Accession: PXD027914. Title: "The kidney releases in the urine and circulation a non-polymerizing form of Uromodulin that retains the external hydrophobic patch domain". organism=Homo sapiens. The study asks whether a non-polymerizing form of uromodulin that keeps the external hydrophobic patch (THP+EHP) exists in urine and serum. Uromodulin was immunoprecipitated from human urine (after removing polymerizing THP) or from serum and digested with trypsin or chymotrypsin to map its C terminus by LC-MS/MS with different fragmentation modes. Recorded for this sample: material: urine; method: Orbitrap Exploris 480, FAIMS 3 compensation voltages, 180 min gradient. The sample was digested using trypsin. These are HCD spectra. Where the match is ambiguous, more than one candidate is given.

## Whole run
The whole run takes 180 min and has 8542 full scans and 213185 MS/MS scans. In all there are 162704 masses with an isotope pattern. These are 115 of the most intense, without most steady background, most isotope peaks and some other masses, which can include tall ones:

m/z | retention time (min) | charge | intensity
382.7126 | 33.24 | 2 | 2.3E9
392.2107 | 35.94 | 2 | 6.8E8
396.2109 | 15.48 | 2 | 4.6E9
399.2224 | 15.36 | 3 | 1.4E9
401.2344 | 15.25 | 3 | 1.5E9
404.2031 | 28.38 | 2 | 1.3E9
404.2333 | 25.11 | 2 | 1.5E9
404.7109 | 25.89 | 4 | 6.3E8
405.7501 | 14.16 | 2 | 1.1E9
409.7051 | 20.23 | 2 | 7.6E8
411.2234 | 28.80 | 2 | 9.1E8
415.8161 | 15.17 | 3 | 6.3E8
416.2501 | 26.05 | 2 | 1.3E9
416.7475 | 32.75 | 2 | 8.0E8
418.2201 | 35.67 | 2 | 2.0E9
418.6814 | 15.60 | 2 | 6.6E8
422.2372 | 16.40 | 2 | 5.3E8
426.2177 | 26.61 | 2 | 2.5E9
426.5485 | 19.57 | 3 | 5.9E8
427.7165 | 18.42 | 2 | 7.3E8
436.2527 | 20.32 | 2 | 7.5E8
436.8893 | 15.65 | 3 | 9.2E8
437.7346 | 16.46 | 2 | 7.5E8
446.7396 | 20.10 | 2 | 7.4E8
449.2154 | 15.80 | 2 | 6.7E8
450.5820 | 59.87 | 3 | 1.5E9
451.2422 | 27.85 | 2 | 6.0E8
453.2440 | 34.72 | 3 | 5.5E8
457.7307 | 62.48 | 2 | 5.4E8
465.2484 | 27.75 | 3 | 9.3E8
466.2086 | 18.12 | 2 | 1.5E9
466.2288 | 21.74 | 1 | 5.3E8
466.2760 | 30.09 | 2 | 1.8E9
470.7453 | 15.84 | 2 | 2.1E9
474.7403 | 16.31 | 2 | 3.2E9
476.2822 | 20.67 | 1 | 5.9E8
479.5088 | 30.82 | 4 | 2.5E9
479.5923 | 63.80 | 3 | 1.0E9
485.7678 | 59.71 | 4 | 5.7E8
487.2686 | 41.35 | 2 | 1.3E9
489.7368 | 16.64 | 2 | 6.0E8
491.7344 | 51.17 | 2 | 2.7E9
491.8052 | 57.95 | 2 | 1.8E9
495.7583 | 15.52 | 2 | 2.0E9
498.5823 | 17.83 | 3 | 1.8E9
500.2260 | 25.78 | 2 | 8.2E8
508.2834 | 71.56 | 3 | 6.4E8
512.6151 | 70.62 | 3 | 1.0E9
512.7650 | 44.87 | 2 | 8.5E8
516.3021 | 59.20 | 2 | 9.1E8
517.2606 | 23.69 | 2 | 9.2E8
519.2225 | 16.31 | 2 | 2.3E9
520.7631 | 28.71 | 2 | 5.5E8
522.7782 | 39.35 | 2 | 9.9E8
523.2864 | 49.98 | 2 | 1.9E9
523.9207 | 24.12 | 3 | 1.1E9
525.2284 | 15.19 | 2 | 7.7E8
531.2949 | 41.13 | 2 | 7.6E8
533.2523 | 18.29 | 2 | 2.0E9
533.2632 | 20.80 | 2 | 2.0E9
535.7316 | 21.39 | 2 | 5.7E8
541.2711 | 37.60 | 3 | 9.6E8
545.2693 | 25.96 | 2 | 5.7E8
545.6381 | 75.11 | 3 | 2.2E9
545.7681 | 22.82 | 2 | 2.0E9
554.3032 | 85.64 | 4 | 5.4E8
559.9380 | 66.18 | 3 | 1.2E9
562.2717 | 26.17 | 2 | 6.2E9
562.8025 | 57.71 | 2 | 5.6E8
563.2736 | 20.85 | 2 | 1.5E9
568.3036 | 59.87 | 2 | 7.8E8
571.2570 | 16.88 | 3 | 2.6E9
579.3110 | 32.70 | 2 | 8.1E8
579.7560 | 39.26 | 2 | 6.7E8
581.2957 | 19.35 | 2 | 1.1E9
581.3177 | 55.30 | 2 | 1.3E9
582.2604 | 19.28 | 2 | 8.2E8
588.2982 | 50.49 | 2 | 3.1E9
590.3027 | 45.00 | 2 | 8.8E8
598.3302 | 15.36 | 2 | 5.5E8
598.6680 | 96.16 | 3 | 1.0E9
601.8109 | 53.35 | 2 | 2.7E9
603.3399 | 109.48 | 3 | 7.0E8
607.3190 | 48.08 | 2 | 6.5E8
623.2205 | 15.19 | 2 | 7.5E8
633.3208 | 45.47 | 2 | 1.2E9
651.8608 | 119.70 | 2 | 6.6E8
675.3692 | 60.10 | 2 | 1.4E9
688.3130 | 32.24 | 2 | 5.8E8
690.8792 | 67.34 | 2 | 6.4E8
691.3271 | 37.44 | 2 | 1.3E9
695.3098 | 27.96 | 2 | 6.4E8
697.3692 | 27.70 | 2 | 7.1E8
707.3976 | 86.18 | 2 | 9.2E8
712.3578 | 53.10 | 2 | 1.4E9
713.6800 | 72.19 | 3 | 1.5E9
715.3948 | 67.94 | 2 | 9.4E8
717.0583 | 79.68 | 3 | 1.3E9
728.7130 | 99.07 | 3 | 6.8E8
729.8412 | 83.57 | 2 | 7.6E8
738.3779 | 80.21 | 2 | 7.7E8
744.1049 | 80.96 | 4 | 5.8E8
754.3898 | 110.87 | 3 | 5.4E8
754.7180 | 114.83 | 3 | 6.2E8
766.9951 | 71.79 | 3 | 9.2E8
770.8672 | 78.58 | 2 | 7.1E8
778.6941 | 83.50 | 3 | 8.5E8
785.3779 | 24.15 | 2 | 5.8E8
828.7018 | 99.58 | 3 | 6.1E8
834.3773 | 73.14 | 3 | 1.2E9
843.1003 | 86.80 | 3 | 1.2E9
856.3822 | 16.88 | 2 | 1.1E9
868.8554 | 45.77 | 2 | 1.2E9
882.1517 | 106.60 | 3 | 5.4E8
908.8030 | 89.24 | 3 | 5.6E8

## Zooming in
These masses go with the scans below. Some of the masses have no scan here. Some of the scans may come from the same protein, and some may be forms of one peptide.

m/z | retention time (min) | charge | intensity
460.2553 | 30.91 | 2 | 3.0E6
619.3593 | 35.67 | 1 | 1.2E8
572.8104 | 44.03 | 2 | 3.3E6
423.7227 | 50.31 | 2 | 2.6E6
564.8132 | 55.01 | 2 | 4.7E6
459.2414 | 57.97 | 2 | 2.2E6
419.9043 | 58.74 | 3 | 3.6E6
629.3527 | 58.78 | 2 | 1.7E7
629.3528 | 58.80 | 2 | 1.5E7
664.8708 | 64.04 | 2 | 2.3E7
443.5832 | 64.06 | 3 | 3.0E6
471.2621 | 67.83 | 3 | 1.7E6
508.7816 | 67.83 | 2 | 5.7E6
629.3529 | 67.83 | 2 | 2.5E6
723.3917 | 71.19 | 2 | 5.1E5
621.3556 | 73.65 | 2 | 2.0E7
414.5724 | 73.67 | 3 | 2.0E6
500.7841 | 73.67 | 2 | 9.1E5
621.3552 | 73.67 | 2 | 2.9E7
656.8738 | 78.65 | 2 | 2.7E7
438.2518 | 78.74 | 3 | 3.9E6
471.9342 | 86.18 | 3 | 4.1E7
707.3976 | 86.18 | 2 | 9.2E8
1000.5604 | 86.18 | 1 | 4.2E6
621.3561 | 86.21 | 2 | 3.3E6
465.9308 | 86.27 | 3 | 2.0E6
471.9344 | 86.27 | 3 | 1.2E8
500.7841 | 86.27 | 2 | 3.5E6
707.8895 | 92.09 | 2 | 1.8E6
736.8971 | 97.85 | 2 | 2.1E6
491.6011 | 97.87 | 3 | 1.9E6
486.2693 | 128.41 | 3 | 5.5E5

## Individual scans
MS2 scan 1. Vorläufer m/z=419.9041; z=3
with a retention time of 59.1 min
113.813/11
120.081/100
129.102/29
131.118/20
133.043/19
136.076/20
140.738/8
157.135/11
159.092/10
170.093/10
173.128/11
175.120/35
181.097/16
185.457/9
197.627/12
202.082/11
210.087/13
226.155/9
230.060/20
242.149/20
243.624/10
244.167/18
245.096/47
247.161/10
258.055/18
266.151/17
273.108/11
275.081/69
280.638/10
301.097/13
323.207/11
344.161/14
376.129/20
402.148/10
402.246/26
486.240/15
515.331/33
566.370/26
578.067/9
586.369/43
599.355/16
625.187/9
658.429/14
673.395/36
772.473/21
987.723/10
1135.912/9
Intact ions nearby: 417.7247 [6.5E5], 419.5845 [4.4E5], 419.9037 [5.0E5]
ID: LQPM[Oxidation]VSALNIR
Assignment confidence: 95%
Alternatives: nothing close
Marked peaks: 175.120 = y1; 242.149 = b2; 402.246 = y3; 486.240 = b4; 515.331 = y4; 586.369 = y5; 673.395 = y6; 772.473 = y7

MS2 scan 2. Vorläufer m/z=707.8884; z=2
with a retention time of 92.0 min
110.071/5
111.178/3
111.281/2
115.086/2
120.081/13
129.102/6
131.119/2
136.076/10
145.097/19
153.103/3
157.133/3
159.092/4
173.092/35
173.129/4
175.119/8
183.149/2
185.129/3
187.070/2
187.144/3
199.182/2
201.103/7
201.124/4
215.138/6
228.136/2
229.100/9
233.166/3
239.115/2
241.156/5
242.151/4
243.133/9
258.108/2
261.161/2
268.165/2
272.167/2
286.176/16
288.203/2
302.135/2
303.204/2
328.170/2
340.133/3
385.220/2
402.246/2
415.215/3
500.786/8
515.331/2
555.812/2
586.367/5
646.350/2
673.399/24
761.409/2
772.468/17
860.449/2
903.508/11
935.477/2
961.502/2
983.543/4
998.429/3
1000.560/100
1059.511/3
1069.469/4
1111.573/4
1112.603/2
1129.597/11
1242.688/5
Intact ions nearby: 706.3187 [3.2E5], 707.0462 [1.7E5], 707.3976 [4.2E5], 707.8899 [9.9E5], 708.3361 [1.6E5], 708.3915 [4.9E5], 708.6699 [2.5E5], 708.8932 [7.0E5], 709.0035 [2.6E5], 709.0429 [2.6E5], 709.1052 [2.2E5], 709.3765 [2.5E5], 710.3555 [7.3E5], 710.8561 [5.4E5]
Relative to scan 1, the neutral mass is about 157.07 Da heavier. Recurring here: that scan's y1, y3, y4, y5, y6 and y7.
ID: TALQ[Deamidated]PMVSALNIR
Assignment confidence: 99%
Alternatives: nothing close
Marked peaks: 145.097 = a2; 157.133 = int(AL-CO); 173.092 = b2; 175.119 = y1; 185.129 = int(AL); 215.138 = int(LQ[Deamidated]-CO); 228.136 = int(LN); 229.100 = int(PM); 243.133 = int(LQ[Deamidated]); 268.165 = b3-H2O; 286.176 = b3; 288.203 = y2; 328.170 = int(PMV); 385.220 = y3-NH3; 402.246 = y3; 415.215 = b4; 500.786 = y9++; 515.331 = y4; 586.367 = y5; 673.399 = y6; 772.468 = y7; 903.508 = y8; 983.543 = y9-NH3; 1000.560 = y9; 1129.597 = y10; 1242.688 = y11

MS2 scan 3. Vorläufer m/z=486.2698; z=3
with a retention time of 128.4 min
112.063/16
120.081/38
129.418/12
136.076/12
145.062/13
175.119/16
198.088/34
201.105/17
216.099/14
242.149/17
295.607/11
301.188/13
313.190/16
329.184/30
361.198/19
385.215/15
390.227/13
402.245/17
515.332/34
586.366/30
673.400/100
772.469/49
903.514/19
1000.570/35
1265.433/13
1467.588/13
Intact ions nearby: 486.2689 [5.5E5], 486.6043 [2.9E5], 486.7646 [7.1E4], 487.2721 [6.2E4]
Compared with scan 2, the neutral mass is about 42.03 Da heavier. The peaks in common include scan 2's y1, y3, y4, y5, y6, y7, y8 and y9.
ID: [Carbamyl]-TALQPMVSALNIR
Assignment confidence: 90%
Alternatives: nothing close
Marked peaks: 145.062 = b1; 175.119 = y1; 198.088 = b2-H2O; 216.099 = b2; 242.149 = int(LQ); 301.188 = a3; 313.190 = int(ALQ); 329.184 = b3; 385.215 = y3-NH3; 402.245 = y3; 515.332 = y4; 586.366 = y5; 673.400 = y6; 772.469 = y7; 903.514 = y8; 1000.570 = y9

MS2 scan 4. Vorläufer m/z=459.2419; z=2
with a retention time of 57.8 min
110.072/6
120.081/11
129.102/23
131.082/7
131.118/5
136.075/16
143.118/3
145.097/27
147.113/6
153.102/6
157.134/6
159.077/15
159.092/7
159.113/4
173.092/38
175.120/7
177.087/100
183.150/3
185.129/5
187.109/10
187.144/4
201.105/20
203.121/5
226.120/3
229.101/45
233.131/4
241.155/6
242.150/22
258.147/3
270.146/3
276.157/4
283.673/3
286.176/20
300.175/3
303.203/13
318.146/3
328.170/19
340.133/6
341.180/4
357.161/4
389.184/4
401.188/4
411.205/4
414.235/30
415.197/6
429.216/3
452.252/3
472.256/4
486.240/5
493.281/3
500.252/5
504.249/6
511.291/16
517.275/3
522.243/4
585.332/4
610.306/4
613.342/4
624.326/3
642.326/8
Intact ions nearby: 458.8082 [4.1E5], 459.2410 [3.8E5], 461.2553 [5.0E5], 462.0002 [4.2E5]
ID: TALQPMVSA
Assignment confidence: 99%
Alternatives: nothing close
Marked peaks: 145.097 = a2; 157.134 = int(AL-CO); 159.077 = y2-H2O; 159.113 = int(VS-CO); 173.092 = b2; 177.087 = y2; 185.129 = int(AL); 187.109 = int(VS); 201.105 = int(PM-CO); 226.120 = int(QP); 229.101 = int(PM); 242.150 = int(LQ); 258.147 = y3-H2O; 276.157 = y3; 286.176 = b3; 318.146 = int(MVS); 328.170 = int(PMV); 357.161 = int(QPM); 389.184 = y4-H2O; 414.235 = b4; 486.240 = y5-H2O; 493.281 = b5-H2O; 504.249 = y5; 511.291 = b5; 642.326 = b6

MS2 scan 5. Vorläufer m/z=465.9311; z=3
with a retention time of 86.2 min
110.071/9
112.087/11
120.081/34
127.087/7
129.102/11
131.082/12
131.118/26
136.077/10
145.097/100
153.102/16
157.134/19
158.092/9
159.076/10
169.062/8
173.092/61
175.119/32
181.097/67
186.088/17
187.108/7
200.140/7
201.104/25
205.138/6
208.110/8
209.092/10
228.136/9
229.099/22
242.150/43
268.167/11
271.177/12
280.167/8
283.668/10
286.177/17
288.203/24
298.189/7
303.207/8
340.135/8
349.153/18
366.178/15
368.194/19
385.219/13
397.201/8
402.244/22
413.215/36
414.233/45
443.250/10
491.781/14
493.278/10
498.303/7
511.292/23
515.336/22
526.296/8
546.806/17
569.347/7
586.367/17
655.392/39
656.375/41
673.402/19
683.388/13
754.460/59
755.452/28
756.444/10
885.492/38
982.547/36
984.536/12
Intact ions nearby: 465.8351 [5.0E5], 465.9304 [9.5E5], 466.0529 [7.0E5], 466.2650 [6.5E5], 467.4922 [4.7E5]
Against scan 2, this peptide measures about 18.99 Da lighter. The peaks in common include that scan's b2, b3, y1, y2, y3, y4 and y5.
ID: TALQPMVS[Dehydrated]ALNIR
Assignment confidence: 90%
Alternatives: nothing close
Marked peaks: 112.087 = immonium R-NH3; 145.097 = a2; 158.092 = y1-NH3; 173.092 = b2; 175.119 = y1; 200.140 = int(LN-CO); 201.104 = int(PM-CO); 228.136 = int(LN); 229.099 = int(PM); 242.150 = int(LQ); 268.167 = b3-H2O; 271.177 = y2-NH3; 286.177 = b3; 288.203 = y2; 368.194 = int(S[Dehydrated]ALN); 385.219 = y3-NH3; 397.201 = b4-NH3; 402.244 = y3; 414.233 = b4; 443.250 = y8++; 491.781 = y9++; 493.278 = b5-H2O; 498.303 = y4-NH3; 511.292 = b5; 515.336 = y4; 546.806 = y10-H2O++; 569.347 = y5-NH3; 586.367 = y5; 655.392 = y6; 754.460 = y7; 885.492 = y8; 982.547 = y9

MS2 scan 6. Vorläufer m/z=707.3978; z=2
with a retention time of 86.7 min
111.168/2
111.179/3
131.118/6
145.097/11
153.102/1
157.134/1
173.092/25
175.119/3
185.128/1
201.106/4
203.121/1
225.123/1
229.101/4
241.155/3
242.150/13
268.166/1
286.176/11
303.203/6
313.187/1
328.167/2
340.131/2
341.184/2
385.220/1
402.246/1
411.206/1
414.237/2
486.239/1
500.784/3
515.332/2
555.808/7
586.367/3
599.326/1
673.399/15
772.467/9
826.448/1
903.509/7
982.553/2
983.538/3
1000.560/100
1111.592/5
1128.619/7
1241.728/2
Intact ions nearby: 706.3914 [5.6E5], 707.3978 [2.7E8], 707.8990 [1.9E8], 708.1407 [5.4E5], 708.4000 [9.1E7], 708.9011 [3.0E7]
Compared with scan 2, this peptide measures about 0.98 Da lighter. Recurring here: scan 2's y3, y4, y5, y6, y7, y8, y9 and y9++. Moved by the same mass: that scan's b4 to 414.237, y10 to 1128.619.
ID: TALQPMVSALNIR
Assignment confidence: 99%
Alternatives: nothing close
Marked peaks: 145.097 = a2; 157.134 = int(AL-CO); 173.092 = b2; 175.119 = y1; 185.128 = int(AL); 201.106 = int(PM-CO); 229.101 = int(PM); 242.150 = int(LQ); 268.166 = b3-H2O; 286.176 = b3; 313.187 = int(ALQ); 328.167 = int(PMV); 385.220 = y3-NH3; 402.246 = y3; 414.237 = b4; 486.239 = int(PMVSA); 500.784 = y9++; 515.332 = y4; 555.808 = y10-H2O++; 586.367 = y5; 599.326 = int(PMVSAL); 673.399 = y6; 772.467 = y7; 903.509 = y8; 982.553 = y9-H2O; 983.538 = y9-NH3; 1000.560 = y9; 1111.592 = y10-NH3; 1128.619 = y10

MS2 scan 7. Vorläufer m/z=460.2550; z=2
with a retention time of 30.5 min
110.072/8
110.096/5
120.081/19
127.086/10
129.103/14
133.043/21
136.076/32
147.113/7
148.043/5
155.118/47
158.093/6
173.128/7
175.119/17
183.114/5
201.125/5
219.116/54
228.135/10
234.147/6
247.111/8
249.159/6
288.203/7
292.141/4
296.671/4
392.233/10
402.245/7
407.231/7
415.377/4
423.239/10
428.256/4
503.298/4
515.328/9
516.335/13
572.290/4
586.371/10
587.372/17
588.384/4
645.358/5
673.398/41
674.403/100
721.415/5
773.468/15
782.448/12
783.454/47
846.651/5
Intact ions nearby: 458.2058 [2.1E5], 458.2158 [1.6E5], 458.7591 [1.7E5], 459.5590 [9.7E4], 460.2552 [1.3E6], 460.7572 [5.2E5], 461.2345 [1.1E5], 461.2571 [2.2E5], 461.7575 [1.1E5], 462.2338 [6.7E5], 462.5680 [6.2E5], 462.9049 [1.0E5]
Compared with scan 1, the neutral mass is about 338.20 Da lighter. Recurring here: that scan's y1, y3, y4, y5 and y6.
ID: M[Oxidation]VSALNIR
Assignment confidence: 99%
Alternatives: nothing close
Marked peaks: 158.093 = y1-NH3; 175.119 = y1; 183.114 = b2-CH4SO; 219.116 = a2; 247.111 = b2; 288.203 = y2; 402.245 = y3; 428.256 = precursor-CH4SO++; 515.328 = y4; 586.371 = y5; 673.398 = y6

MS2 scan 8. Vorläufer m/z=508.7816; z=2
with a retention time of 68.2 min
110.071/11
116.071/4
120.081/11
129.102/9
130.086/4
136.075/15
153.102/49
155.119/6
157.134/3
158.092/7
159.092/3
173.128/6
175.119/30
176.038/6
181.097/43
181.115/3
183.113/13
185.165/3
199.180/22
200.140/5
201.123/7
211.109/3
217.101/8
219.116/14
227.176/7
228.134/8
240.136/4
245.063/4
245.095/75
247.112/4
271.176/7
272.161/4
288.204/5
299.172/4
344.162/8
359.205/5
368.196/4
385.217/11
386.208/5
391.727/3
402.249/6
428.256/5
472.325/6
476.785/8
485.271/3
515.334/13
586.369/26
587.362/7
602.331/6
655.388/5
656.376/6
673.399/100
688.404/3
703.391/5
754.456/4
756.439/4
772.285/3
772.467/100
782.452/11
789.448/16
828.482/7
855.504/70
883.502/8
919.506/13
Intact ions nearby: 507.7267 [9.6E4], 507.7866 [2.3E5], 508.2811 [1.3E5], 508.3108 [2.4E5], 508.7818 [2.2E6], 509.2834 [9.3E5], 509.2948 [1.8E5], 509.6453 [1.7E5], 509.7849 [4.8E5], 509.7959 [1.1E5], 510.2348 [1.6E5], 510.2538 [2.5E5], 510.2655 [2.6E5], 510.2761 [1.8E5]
Relative to scan 7, this peptide measures about 97.05 Da heavier. Shared peaks include scan 7's y1, y2, y3, y4, y5 and y6. Moved by the same mass: scan 7's b2 to 344.162 (b3 here).
ID: PM[Oxidation]VSALNIR
Assignment confidence: 99%
Alternatives: nothing close
Marked peaks: 158.092 = y1-NH3; 175.119 = y1; 181.097 = b2-CH4SO; 200.140 = int(LN-CO); 217.101 = a2; 219.116 = int(M[Oxidation]V-CO); 228.134 = int(LN); 245.095 = b2; 247.112 = int(M[Oxidation]V); 271.176 = y2-NH3; 272.161 = int(SAL); 288.204 = y2; 299.172 = int(ALN); 344.162 = b3; 385.217 = y3-NH3; 402.249 = y3; 476.785 = precursor-CH4SO++; 515.334 = y4; 586.369 = y5; 655.388 = y6-H2O; 656.376 = y6-NH3; 673.399 = y6; 754.456 = y7-H2O; 772.467 = y7; 855.504 = y8-CH4SO; 919.506 = y8

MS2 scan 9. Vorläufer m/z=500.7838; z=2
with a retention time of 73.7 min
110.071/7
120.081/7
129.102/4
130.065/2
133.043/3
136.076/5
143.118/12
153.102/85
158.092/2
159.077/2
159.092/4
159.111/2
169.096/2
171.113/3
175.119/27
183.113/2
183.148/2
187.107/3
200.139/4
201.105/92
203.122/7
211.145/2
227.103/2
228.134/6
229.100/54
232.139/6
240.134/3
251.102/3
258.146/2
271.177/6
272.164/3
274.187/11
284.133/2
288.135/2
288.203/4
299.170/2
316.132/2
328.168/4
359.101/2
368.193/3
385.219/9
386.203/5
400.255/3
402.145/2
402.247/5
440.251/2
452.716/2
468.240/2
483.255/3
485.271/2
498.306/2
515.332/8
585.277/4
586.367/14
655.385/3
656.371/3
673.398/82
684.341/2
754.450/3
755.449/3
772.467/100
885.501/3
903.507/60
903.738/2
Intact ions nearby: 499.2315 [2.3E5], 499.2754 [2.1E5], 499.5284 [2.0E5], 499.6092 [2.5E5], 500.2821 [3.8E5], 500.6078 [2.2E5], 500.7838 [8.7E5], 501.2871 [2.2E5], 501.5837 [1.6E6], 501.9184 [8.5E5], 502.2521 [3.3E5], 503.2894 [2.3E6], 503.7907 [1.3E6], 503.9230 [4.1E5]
Compared with scan 8, the neutral mass is about 16.00 Da lighter. Recurring here: that scan's y1, y2, y3, y4, y5, y6 and y7. Shifted by that mass: scan 8's b2 to 229.100, b3 to 328.168, y8 to 903.507.
ID: PMVSALNIR
Assignment confidence: 99%
Alternatives: nothing close
Marked peaks: 158.092 = y1-NH3; 159.077 = int(SA); 159.111 = int(VS-CO); 169.096 = int(VS-H2O); 175.119 = y1; 187.107 = int(VS); 200.139 = int(LN-CO); 201.105 = a2; 228.134 = int(LN); 229.100 = b2; 240.134 = int(VSA-H2O); 258.146 = int(VSA); 271.177 = y2-NH3; 288.203 = y2; 299.170 = int(ALN); 328.168 = b3; 385.219 = y3-NH3; 386.203 = int(SALN); 402.247 = y3; 498.306 = y4-NH3; 515.332 = y4; 586.367 = y5; 655.385 = y6-H2O; 656.371 = y6-NH3; 673.398 = y6; 754.450 = y7-H2O; 772.467 = y7; 885.501 = y8-H2O; 903.507 = y8

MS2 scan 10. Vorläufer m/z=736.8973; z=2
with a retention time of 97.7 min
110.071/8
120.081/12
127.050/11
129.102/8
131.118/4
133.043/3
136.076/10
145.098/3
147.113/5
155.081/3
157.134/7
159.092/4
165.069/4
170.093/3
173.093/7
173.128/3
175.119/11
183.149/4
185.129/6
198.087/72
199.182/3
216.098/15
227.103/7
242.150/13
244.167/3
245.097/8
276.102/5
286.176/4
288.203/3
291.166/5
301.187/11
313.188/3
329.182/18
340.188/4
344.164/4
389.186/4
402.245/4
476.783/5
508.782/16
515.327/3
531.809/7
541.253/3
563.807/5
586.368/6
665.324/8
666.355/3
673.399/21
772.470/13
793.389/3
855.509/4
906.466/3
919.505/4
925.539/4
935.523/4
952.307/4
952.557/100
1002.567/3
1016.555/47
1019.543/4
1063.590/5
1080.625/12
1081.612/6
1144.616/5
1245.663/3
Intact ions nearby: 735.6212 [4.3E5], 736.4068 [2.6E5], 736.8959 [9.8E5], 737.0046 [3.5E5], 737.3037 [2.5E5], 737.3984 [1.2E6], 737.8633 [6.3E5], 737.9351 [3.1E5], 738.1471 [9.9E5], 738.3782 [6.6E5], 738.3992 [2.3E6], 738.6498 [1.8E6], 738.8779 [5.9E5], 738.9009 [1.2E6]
Relative to scan 3, the neutral mass is about 15.99 Da heavier. Recurring here: scan 3's b2, b3, y1, y3, y4, y5, y6 and y7. Shifted by that mass: scan 3's y8 to 919.505, y9 to 1016.555.
ID: [Carbamyl]-TALQPM[Oxidation]VSALNIR
Assignment confidence: 90%
Alternatives: nothing close
Marked peaks: 157.134 = int(AL-CO); 175.119 = y1; 185.129 = int(AL); 198.087 = b2-H2O; 216.098 = b2; 242.150 = int(LQ); 245.097 = int(PM[Oxidation]); 288.203 = y2; 301.187 = a3; 313.188 = int(ALQ); 329.182 = b3; 344.164 = int(PM[Oxidation]V); 402.245 = y3; 476.783 = y9-CH4SO++; 508.782 = y9++; 515.327 = y4; 563.807 = y10-H2O++; 586.368 = y5; 673.399 = y6; 772.470 = y7; 855.509 = y8-CH4SO; 919.505 = y8; 952.557 = y9-CH4SO; 1016.555 = y9; 1144.616 = y10

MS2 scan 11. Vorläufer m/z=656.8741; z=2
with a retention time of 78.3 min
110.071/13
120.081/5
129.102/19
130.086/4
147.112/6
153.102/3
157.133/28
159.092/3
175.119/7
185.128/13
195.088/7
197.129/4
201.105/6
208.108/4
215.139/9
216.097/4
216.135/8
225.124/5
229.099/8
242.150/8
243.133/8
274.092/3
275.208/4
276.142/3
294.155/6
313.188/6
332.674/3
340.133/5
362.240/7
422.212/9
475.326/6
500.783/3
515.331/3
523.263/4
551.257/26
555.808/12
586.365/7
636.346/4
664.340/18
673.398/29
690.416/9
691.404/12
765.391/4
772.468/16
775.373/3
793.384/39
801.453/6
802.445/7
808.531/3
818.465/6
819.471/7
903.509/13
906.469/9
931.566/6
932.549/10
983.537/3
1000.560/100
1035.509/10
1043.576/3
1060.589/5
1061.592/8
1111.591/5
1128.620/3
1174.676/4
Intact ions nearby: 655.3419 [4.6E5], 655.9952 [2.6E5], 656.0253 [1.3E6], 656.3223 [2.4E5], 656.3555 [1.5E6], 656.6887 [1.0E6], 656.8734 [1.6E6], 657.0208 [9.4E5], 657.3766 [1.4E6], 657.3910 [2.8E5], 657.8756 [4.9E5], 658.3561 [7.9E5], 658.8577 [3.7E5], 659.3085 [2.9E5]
Compared with scan 6, this peptide measures about 101.05 Da lighter. Shared peaks include scan 6's y4, y5, y6, y7, y8, y9, y9++ and y10. Moved by the same mass: that scan's b3 to 185.128 (b2 here), b4 to 313.188 (b3 here).
ID: ALQPMVSALNIR
Assignment confidence: 99%
Alternatives: nothing close
Marked peaks: 157.133 = a2; 175.119 = y1; 185.128 = b2; 201.105 = int(PM-CO); 229.099 = int(PM); 242.150 = int(LQ); 313.188 = b3; 500.783 = y9++; 515.331 = y4; 555.808 = y10-H2O++; 586.365 = y5; 673.398 = y6; 772.468 = y7; 903.509 = y8; 983.537 = y9-NH3; 1000.560 = y9; 1111.591 = y10-NH3; 1128.620 = y10

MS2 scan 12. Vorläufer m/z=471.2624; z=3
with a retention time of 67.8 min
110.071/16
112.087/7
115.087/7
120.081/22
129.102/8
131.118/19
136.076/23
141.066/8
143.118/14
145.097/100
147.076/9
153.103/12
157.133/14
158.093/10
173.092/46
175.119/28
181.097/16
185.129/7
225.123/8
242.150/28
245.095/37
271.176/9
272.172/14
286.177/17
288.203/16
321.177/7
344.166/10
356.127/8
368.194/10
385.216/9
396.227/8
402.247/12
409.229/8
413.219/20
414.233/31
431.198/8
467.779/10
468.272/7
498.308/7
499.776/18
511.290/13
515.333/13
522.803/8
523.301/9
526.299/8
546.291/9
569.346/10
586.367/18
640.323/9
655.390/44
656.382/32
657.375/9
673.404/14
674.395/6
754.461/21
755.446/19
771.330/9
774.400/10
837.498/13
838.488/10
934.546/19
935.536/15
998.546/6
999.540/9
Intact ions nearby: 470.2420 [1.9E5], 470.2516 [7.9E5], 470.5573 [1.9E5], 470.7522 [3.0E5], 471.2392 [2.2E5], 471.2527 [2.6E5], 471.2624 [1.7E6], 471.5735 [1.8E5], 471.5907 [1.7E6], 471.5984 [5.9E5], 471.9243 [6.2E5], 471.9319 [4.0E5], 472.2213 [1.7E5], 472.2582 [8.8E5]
Against scan 5, this peptide measures about 15.99 Da heavier. Recurring here: that scan's b5, y1, y2, y3, y4, y5, y6 and y7. Shifted by that mass, divided by the ion's charge: scan 5's y9 to 998.546, y9++ to 499.776.
ID: TALQPM[Oxidation]VS[Dehydrated]ALNIR
Assignment confidence: 85%
Alternatives: TALQP[Oxidation]MVS[Dehydrated]ALNIR (5%)
Marked peaks under the best match: 112.087 = immonium R-NH3; 141.066 = int(S[Dehydrated]A); 145.097 = a2; 157.133 = int(AL-CO); 158.093 = y1-NH3; 173.092 = b2; 175.119 = y1; 185.129 = int(AL); 242.150 = int(LQ); 245.095 = int(PM[Oxidation]); 271.176 = y2-NH3; 286.177 = b3; 288.203 = y2; 344.166 = int(PM[Oxidation]V); 368.194 = int(S[Dehydrated]ALN); 385.216 = y3-NH3; 396.227 = b4-H2O; 402.247 = y3; 414.233 = b4; 467.779 = y9-CH4SO++; 498.308 = y4-NH3; 499.776 = y9++; 511.290 = b5; 515.333 = y4; 569.346 = y5-NH3; 586.367 = y5; 655.390 = y6; 754.461 = y7; 837.498 = y8-CH4SO; 934.546 = y9-CH4SO; 998.546 = y9

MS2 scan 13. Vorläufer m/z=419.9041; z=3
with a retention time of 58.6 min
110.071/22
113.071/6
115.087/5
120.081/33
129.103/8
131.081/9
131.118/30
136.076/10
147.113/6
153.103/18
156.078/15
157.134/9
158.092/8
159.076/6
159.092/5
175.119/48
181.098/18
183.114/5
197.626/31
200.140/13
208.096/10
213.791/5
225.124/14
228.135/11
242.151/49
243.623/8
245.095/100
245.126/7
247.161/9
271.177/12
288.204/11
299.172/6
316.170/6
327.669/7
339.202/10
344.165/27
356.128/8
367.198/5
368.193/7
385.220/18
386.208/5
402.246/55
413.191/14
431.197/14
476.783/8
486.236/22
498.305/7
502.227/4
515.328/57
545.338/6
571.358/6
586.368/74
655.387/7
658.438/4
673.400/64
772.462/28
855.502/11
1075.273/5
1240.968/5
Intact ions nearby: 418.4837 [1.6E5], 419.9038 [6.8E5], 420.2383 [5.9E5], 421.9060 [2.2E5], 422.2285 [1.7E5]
Same precursor as scan 1. Recurring here: scan 1's b2, b4, y1, y3, y4, y5, y6 and y7.
ID: LQPM[Oxidation]VSALNIR
Assignment confidence: 98%
Alternatives: nothing close
Marked peaks: 131.081 = int(SA-CO); 158.092 = y1-NH3; 159.076 = int(SA); 175.119 = y1; 200.140 = int(LN-CO); 225.124 = b2-NH3; 228.135 = int(LN); 242.151 = b2; 245.095 = int(PM[Oxidation]); 271.177 = y2-NH3; 288.204 = y2; 299.172 = int(ALN); 339.202 = b3; 344.165 = int(PM[Oxidation]V); 385.220 = y3-NH3; 402.246 = y3; 431.197 = int(PM[Oxidation]VS); 486.236 = b4; 498.305 = y4-NH3; 515.328 = y4; 586.368 = y5; 655.387 = y6-H2O; 673.400 = y6; 772.462 = y7; 855.502 = y8-CH4SO

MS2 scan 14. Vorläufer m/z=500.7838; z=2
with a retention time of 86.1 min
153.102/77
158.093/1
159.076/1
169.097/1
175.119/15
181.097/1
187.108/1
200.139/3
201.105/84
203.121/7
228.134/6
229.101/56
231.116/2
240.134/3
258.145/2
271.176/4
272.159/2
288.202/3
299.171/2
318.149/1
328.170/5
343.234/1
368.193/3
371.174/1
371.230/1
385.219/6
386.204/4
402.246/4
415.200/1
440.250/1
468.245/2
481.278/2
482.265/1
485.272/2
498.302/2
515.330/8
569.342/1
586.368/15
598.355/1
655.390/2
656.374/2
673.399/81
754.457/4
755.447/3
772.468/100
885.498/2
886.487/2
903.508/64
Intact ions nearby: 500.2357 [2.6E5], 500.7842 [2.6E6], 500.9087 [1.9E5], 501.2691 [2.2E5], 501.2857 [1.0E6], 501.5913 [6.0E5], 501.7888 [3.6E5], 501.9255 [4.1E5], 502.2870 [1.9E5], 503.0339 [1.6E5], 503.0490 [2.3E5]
The same precursor as scan 9, but 12 min later. The peaks in common include scan 9's y1, y2, y3, y4, y5, y6, y7 and y8.
ID: PMVSALNIR
Assignment confidence: 99%
Alternatives: nothing close
Marked peaks: 158.093 = y1-NH3; 159.076 = int(SA); 169.097 = int(VS-H2O); 175.119 = y1; 187.108 = int(VS); 200.139 = int(LN-CO); 201.105 = a2; 203.121 = int(MV-CO); 228.134 = int(LN); 229.101 = b2; 231.116 = int(MV); 240.134 = int(VSA-H2O); 258.145 = int(VSA); 271.176 = y2-NH3; 272.159 = int(SAL); 288.202 = y2; 299.171 = int(ALN); 318.149 = int(MVS); 328.170 = b3; 371.230 = int(VSAL); 385.219 = y3-NH3; 386.204 = int(SALN); 402.246 = y3; 415.200 = b4; 498.302 = y4-NH3; 515.330 = y4; 569.342 = y5-NH3; 586.368 = y5; 655.390 = y6-H2O; 656.374 = y6-NH3; 673.399 = y6; 754.457 = y7-H2O; 755.447 = y7-NH3; 772.468 = y7; 885.498 = y8-H2O; 886.487 = y8-NH3; 903.508 = y8

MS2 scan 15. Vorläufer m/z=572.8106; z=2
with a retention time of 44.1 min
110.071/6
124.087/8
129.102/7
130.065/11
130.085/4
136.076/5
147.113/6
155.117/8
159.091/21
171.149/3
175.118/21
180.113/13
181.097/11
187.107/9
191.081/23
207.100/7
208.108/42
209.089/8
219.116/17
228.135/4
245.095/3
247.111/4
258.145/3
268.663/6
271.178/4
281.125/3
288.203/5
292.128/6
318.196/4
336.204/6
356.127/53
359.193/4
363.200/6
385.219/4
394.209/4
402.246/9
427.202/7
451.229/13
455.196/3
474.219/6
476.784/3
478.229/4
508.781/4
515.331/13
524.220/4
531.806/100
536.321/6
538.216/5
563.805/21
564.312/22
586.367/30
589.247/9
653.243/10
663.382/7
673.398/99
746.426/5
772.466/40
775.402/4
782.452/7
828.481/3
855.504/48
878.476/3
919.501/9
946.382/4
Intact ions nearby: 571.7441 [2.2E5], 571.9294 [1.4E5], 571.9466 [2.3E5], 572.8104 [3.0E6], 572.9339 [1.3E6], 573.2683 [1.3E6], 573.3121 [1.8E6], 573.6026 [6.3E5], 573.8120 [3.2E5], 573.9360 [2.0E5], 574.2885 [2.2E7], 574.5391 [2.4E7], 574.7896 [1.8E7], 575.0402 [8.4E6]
Against scan 1, the neutral mass is about 113.08 Da lighter. Recurring here: that scan's y1, y3, y4, y5, y6 and y7.
ID: QPM[Oxidation]VSALNIR
Assignment confidence: 99%
Alternatives: nothing close
Marked peaks: 175.118 = y1; 187.107 = int(VS); 208.108 = b2-H2O; 209.089 = b2-NH3; 219.116 = int(M[Oxidation]V-CO); 228.135 = int(LN); 245.095 = int(PM[Oxidation]); 247.111 = int(M[Oxidation]V); 258.145 = int(VSA); 271.178 = y2-NH3; 288.203 = y2; 356.127 = b3-NH3; 385.219 = y3-NH3; 402.246 = y3; 455.196 = b4-NH3; 476.784 = y9-CH4SO++; 508.781 = y9++; 515.331 = y4; 563.805 = precursor-H2O++; 564.312 = precursor-H2O++ iso1; 586.367 = y5; 673.398 = y6; 772.466 = y7; 855.504 = y8-CH4SO; 919.501 = y8

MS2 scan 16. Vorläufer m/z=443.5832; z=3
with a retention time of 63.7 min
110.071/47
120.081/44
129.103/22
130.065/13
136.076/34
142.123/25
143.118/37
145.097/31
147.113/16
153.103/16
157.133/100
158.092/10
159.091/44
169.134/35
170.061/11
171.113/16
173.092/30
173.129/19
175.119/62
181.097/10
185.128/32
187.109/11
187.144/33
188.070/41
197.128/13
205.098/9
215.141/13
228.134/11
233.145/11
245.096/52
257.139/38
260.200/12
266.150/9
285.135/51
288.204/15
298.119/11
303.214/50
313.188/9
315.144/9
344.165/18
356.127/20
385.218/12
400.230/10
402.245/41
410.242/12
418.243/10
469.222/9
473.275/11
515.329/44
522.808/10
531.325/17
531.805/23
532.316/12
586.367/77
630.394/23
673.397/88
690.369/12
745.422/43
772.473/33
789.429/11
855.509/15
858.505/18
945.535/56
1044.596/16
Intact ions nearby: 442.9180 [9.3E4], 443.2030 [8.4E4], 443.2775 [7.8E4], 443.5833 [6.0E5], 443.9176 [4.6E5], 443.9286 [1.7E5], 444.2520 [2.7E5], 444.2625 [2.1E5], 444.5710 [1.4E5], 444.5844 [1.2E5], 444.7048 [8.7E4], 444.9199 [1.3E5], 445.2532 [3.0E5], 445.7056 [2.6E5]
Relative to scan 11, the neutral mass is about 15.99 Da heavier. The peaks in common include scan 11's b2, b3, y1, y4, y5, y6 and y7.
ID: ALQPM[Oxidation]VSALNIR
Assignment confidence: 95%
Alternatives: ALQP[Oxidation]MVSALNIR (5%)
Marked peaks under the best match: 157.133 = a2; 158.092 = y1-NH3; 175.119 = y1; 185.128 = b2; 288.204 = y2; 313.188 = b3; 344.165 = int(PM[Oxidation]V); 385.218 = y3-NH3; 402.245 = y3; 410.242 = b4; 515.329 = y4; 586.367 = y5; 673.397 = y6; 772.473 = y7; 855.509 = y8-CH4SO

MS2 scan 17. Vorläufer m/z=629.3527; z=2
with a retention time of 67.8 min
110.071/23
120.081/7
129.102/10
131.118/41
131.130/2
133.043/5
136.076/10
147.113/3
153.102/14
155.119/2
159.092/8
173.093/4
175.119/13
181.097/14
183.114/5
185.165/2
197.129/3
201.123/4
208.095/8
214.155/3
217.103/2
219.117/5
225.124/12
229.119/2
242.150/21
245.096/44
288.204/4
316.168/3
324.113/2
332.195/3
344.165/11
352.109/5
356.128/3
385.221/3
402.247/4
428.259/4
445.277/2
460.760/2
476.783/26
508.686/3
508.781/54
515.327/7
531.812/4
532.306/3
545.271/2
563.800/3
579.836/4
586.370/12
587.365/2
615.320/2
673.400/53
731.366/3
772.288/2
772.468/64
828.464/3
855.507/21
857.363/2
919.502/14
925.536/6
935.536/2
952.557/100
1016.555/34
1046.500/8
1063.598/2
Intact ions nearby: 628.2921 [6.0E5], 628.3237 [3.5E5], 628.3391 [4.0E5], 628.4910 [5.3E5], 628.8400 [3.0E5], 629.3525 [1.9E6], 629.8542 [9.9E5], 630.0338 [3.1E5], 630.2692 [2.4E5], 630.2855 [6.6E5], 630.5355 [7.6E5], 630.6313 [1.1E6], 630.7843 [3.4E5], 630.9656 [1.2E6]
Same neutral mass as scan 1, at another charge, but 9 min later. The peaks in common include scan 1's b2, y1, y3, y4, y5, y6 and y7.
ID: LQPM[Oxidation]VSALNIR
Assignment confidence: 99%
Alternatives: nothing close
Marked peaks: 175.119 = y1; 214.155 = a2; 217.103 = int(PM[Oxidation]-CO); 225.124 = b2-NH3; 242.150 = b2; 245.096 = int(PM[Oxidation]); 288.204 = y2; 344.165 = int(PM[Oxidation]V); 385.221 = y3-NH3; 402.247 = y3; 476.783 = y9-CH4SO++; 508.781 = y9++; 515.327 = y4; 586.370 = y5; 615.320 = int(PM[Oxidation]VSAL); 673.400 = y6; 772.468 = y7; 855.507 = y8-CH4SO; 919.502 = y8; 952.557 = y9-CH4SO; 1016.555 = y9

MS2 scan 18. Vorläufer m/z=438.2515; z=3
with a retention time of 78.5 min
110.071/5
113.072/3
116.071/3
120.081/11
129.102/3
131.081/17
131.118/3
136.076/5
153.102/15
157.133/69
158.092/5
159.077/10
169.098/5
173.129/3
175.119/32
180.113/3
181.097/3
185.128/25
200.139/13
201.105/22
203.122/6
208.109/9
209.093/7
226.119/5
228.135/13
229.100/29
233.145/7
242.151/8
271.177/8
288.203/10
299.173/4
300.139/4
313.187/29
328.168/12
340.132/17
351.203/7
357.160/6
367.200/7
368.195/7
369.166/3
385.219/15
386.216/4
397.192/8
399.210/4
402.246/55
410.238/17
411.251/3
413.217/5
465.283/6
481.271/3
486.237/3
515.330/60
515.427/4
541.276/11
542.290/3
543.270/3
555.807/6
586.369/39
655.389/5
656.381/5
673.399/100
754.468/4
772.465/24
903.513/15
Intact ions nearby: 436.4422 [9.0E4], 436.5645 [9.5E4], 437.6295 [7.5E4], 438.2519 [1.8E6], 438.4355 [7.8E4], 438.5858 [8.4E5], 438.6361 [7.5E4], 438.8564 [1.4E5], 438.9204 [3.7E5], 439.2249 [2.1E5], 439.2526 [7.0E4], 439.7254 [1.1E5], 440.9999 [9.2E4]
Same neutral mass as scan 11, at another charge and at about the same time. Recurring here: scan 11's b2, b3, y1, y4, y5, y6, y7 and y8.
ID: ALQPMVSALNIR
Assignment confidence: 99%
Alternatives: nothing close
Marked peaks: 131.081 = int(SA-CO); 157.133 = a2; 158.092 = y1-NH3; 159.077 = int(SA); 175.119 = y1; 185.128 = b2; 200.139 = int(LN-CO); 201.105 = int(PM-CO); 226.119 = int(QP); 228.135 = int(LN); 229.100 = int(PM); 242.151 = int(LQ); 271.177 = y2-NH3; 288.203 = y2; 299.173 = int(ALN); 313.187 = b3; 328.168 = int(PMV); 357.160 = int(QPM); 385.219 = y3-NH3; 402.246 = y3; 410.238 = b4; 486.237 = int(PMVSA); 515.330 = y4; 541.276 = b5; 555.807 = y10-H2O++; 586.369 = y5; 655.389 = y6-H2O; 673.399 = y6; 772.465 = y7; 903.513 = y8

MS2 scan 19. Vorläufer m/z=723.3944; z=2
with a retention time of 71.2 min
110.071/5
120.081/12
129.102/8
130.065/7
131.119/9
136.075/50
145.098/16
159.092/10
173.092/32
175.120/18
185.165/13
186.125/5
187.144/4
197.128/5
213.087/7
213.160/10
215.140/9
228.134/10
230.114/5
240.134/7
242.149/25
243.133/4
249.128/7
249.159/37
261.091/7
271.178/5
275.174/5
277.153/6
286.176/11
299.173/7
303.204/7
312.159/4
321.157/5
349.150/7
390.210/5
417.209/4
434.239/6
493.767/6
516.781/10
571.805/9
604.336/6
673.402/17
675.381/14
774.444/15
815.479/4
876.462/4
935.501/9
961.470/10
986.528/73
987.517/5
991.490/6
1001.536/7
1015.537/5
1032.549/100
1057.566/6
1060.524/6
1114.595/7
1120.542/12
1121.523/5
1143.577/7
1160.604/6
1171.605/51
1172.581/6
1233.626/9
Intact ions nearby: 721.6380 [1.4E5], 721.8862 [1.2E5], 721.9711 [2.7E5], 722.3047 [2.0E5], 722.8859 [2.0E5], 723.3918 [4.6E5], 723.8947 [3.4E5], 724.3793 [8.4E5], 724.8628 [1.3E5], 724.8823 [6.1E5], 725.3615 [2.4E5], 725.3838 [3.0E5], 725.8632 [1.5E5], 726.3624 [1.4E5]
Relative to scan 6, the neutral mass is about 31.99 Da heavier. Shared peaks include that scan's b2, b3, y1 and y6. Shifted by that mass, divided by the ion's charge: that scan's y8 to 935.501, y9 to 1032.549, y9++ to 516.781, y10 to 1160.604.
ID: TALQPM[Dioxidation]VSALNIR
Assignment confidence: 85%
Alternatives: something unlisted (15%)
Marked peaks: 145.098 = a2; 173.092 = b2; 175.120 = y1; 271.178 = y2-NH3; 286.176 = b3; 299.173 = int(ALN); 516.781 = y9++; 571.805 = y10-H2O++; 673.402 = y6; 935.501 = y8; 1015.537 = y9-NH3; 1032.549 = y9; 1143.577 = y10-NH3; 1160.604 = y10

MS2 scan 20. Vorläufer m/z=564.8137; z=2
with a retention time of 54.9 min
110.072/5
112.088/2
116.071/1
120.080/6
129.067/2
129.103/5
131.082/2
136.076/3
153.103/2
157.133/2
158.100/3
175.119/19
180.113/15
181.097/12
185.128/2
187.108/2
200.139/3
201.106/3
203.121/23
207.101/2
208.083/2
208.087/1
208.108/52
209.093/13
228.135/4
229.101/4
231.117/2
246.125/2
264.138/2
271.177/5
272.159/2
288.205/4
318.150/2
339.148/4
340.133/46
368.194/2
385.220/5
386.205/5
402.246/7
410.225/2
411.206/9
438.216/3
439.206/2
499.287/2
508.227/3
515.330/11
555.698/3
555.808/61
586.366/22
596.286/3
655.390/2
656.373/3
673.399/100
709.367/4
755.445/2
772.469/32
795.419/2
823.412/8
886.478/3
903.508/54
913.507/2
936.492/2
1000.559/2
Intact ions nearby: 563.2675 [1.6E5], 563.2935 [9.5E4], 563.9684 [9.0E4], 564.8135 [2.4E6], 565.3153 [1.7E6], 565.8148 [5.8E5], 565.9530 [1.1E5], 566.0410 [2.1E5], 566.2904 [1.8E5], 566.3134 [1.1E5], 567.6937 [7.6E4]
Against scan 15, the neutral mass is about 15.99 Da lighter. Shared peaks include that scan's y1, y2, y3, y4, y5, y6 and y7. Moved by the same mass: scan 15's y8 to 903.508.
ID: QPMVSALNIR
Assignment confidence: 99%
Alternatives: nothing close
Marked peaks: 112.088 = immonium R-NH3; 157.133 = int(AL-CO); 175.119 = y1; 185.128 = int(AL); 187.108 = int(VS); 200.139 = int(LN-CO); 201.106 = int(PM-CO); 203.121 = int(MV-CO); 208.108 = b2-H2O; 209.093 = b2-NH3; 228.135 = int(LN); 229.101 = int(PM); 231.117 = int(MV); 271.177 = y2-NH3; 272.159 = int(SAL); 288.205 = y2; 318.150 = int(MVS); 339.148 = b3-H2O; 340.133 = b3-NH3; 385.220 = y3-NH3; 386.205 = int(SALN); 402.246 = y3; 438.216 = b4-H2O; 439.206 = b4-NH3; 515.330 = y4; 555.808 = precursor-H2O++; 586.366 = y5; 596.286 = b6-H2O; 655.390 = y6-H2O; 656.373 = y6-NH3; 673.399 = y6; 709.367 = b7-H2O; 755.445 = y7-NH3; 772.469 = y7; 823.412 = b8-H2O; 886.478 = y8-NH3; 903.508 = y8; 936.492 = b9-H2O; 1000.559 = y9

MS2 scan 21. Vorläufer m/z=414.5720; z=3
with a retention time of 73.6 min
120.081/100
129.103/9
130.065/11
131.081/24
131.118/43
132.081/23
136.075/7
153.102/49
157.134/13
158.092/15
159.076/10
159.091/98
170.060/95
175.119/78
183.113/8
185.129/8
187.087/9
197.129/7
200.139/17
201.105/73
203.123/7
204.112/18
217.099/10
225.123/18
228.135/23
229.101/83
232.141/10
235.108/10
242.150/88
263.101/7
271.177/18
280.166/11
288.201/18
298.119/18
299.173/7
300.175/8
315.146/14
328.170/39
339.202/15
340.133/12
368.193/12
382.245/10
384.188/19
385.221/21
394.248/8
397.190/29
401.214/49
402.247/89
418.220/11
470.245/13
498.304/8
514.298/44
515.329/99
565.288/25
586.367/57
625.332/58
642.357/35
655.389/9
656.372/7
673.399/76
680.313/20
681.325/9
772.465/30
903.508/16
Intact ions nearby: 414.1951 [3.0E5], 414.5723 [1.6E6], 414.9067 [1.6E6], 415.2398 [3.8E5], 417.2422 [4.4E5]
Compared with scan 1, this peptide measures about 16.00 Da lighter. Shared peaks include scan 1's b2, y1, y3, y4, y5, y6 and y7. Shifted by that mass: that scan's b4 to 470.245.
ID: LQPMVSALNIR
Assignment confidence: 99%
Alternatives: nothing close
Marked peaks: 158.092 = y1-NH3; 175.119 = y1; 225.123 = b2-NH3; 242.150 = b2; 271.177 = y2-NH3; 288.201 = y2; 299.173 = int(ALN); 328.170 = int(PMV); 339.202 = b3; 385.221 = y3-NH3; 402.247 = y3; 470.245 = b4; 498.304 = y4-NH3; 515.329 = y4; 586.367 = y5; 655.389 = y6-H2O; 656.372 = y6-NH3; 673.399 = y6; 772.465 = y7; 903.508 = y8

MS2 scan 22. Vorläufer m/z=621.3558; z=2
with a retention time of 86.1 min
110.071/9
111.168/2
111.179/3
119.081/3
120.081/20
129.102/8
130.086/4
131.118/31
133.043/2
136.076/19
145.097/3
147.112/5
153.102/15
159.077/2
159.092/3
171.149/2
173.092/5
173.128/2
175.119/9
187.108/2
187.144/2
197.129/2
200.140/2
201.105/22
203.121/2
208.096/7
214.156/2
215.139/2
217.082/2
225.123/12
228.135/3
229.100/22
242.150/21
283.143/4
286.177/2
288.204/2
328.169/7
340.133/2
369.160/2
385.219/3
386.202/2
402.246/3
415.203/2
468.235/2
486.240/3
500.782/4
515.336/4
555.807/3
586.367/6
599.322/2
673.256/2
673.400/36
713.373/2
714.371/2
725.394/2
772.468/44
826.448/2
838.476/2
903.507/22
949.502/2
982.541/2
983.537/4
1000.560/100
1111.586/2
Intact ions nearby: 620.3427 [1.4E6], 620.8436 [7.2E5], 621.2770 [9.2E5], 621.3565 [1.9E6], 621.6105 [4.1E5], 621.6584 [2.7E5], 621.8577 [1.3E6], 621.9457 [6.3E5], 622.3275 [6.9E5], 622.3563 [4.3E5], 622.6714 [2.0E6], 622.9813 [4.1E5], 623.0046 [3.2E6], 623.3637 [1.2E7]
Same neutral mass as scan 21, in a different charge state, but 13 min later. The peaks in common include that scan's b2, y1, y2, y3, y5, y6, y7 and y8.
ID: LQPMVSALNIR
Assignment confidence: 99%
Alternatives: nothing close
Marked peaks: 159.077 = int(SA); 175.119 = y1; 187.108 = int(VS); 200.140 = int(LN-CO); 201.105 = int(PM-CO); 214.156 = a2; 225.123 = b2-NH3; 228.135 = int(LN); 229.100 = int(PM); 242.150 = b2; 288.204 = y2; 328.169 = int(PMV); 385.219 = y3-NH3; 386.202 = int(SALN); 402.246 = y3; 415.203 = int(PMVS); 486.240 = int(PMVSA); 500.782 = y9++; 555.807 = y10-H2O++; 586.367 = y5; 599.322 = int(PMVSAL); 673.400 = y6; 772.468 = y7; 903.507 = y8; 983.537 = y9-NH3; 1000.560 = y9; 1111.586 = y10-NH3

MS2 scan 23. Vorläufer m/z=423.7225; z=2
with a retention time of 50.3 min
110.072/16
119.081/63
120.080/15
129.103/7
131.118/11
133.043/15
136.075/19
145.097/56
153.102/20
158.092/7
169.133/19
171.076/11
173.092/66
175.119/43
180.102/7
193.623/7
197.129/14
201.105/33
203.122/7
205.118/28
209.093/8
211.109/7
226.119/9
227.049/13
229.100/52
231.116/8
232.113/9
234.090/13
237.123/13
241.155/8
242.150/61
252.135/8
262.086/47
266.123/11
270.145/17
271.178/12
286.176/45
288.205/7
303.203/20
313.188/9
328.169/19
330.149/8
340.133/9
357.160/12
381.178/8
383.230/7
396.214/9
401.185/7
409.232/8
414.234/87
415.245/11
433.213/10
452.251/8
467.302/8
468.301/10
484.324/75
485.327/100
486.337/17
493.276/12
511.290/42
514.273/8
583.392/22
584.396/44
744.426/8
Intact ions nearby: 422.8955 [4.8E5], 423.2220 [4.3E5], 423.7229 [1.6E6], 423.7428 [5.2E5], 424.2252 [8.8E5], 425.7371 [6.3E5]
Relative to scan 4, this peptide measures about 71.04 Da lighter. Shared peaks include that scan's b2, b3, b4 and b5. Moved by the same mass: that scan's y3 to 205.118 (y2 here), y5 to 433.213 (y4 here).
ID: TALQPMVS
Assignment confidence: 95%
Alternatives: nothing close
Marked peaks: 145.097 = a2; 173.092 = b2; 205.118 = y2; 286.176 = b3; 313.188 = int(ALQ); 328.169 = int(PMV); 357.160 = int(QPM); 414.234 = b4; 433.213 = y4; 493.276 = b5-H2O; 511.290 = b5

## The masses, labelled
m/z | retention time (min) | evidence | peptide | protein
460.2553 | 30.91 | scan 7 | M[Oxidation]VSALNIR | UMOD
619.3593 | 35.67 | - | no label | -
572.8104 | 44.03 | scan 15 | QPM[Oxidation]VSALNIR | UMOD
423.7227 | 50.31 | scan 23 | TALQPMVS | UMOD
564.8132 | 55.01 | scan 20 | QPMVSALNIR | UMOD
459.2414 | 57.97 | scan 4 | TALQPMVSA | UMOD
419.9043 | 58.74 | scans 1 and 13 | LQPM[Oxidation]VSALNIR | UMOD
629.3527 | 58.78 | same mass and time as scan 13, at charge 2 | LQPM[Oxidation]VSALNIR | UMOD
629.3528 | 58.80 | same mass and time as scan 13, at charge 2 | LQPM[Oxidation]VSALNIR | UMOD
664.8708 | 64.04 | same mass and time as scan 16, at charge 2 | ALQPM[Oxidation]VSALNIR (site uncertain) | UMOD
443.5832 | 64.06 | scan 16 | ALQPM[Oxidation]VSALNIR (site uncertain) | UMOD
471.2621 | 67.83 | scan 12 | TALQPM[Oxidation]VS[Dehydrated]ALNIR (site uncertain) | UMOD
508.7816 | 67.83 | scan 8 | PM[Oxidation]VSALNIR | UMOD
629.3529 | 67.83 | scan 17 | LQPM[Oxidation]VSALNIR | UMOD
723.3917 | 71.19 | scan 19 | TALQPM[Dioxidation]VSALNIR | UMOD
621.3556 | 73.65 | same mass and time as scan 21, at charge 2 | LQPMVSALNIR | UMOD
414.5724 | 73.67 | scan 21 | LQPMVSALNIR | UMOD
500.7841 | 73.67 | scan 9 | PMVSALNIR | UMOD
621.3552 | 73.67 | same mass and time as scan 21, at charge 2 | LQPMVSALNIR | UMOD
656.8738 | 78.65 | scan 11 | ALQPMVSALNIR | UMOD
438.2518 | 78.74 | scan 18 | ALQPMVSALNIR | UMOD
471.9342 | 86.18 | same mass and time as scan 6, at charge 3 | TALQPMVSALNIR | UMOD
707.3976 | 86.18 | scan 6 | TALQPMVSALNIR | UMOD
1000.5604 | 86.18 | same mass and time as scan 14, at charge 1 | PMVSALNIR | UMOD
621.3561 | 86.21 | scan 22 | LQPMVSALNIR | UMOD
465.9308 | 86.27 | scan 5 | TALQPMVS[Dehydrated]ALNIR | UMOD
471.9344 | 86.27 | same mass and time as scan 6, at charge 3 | TALQPMVSALNIR | UMOD
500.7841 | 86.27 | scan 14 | PMVSALNIR | UMOD
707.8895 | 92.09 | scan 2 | TALQ[Deamidated]PMVSALNIR | UMOD
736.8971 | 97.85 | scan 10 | [Carbamyl]-TALQPM[Oxidation]VSALNIR | UMOD
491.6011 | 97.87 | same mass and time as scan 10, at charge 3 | [Carbamyl]-TALQPM[Oxidation]VSALNIR | UMOD
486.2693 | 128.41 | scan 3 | [Carbamyl]-TALQPMVSALNIR | UMOD

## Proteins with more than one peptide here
- Scans 1, 2, 3, 4, 5, 6, 7, 8, 9, 10, 11, 12, 13, 14, 15, 16, 17, 18, 19, 20, 21, 22 and 23: 8 peptides of Uromodulin (UMOD, P07911). These scans cover residues 437-449 of its 640 residues.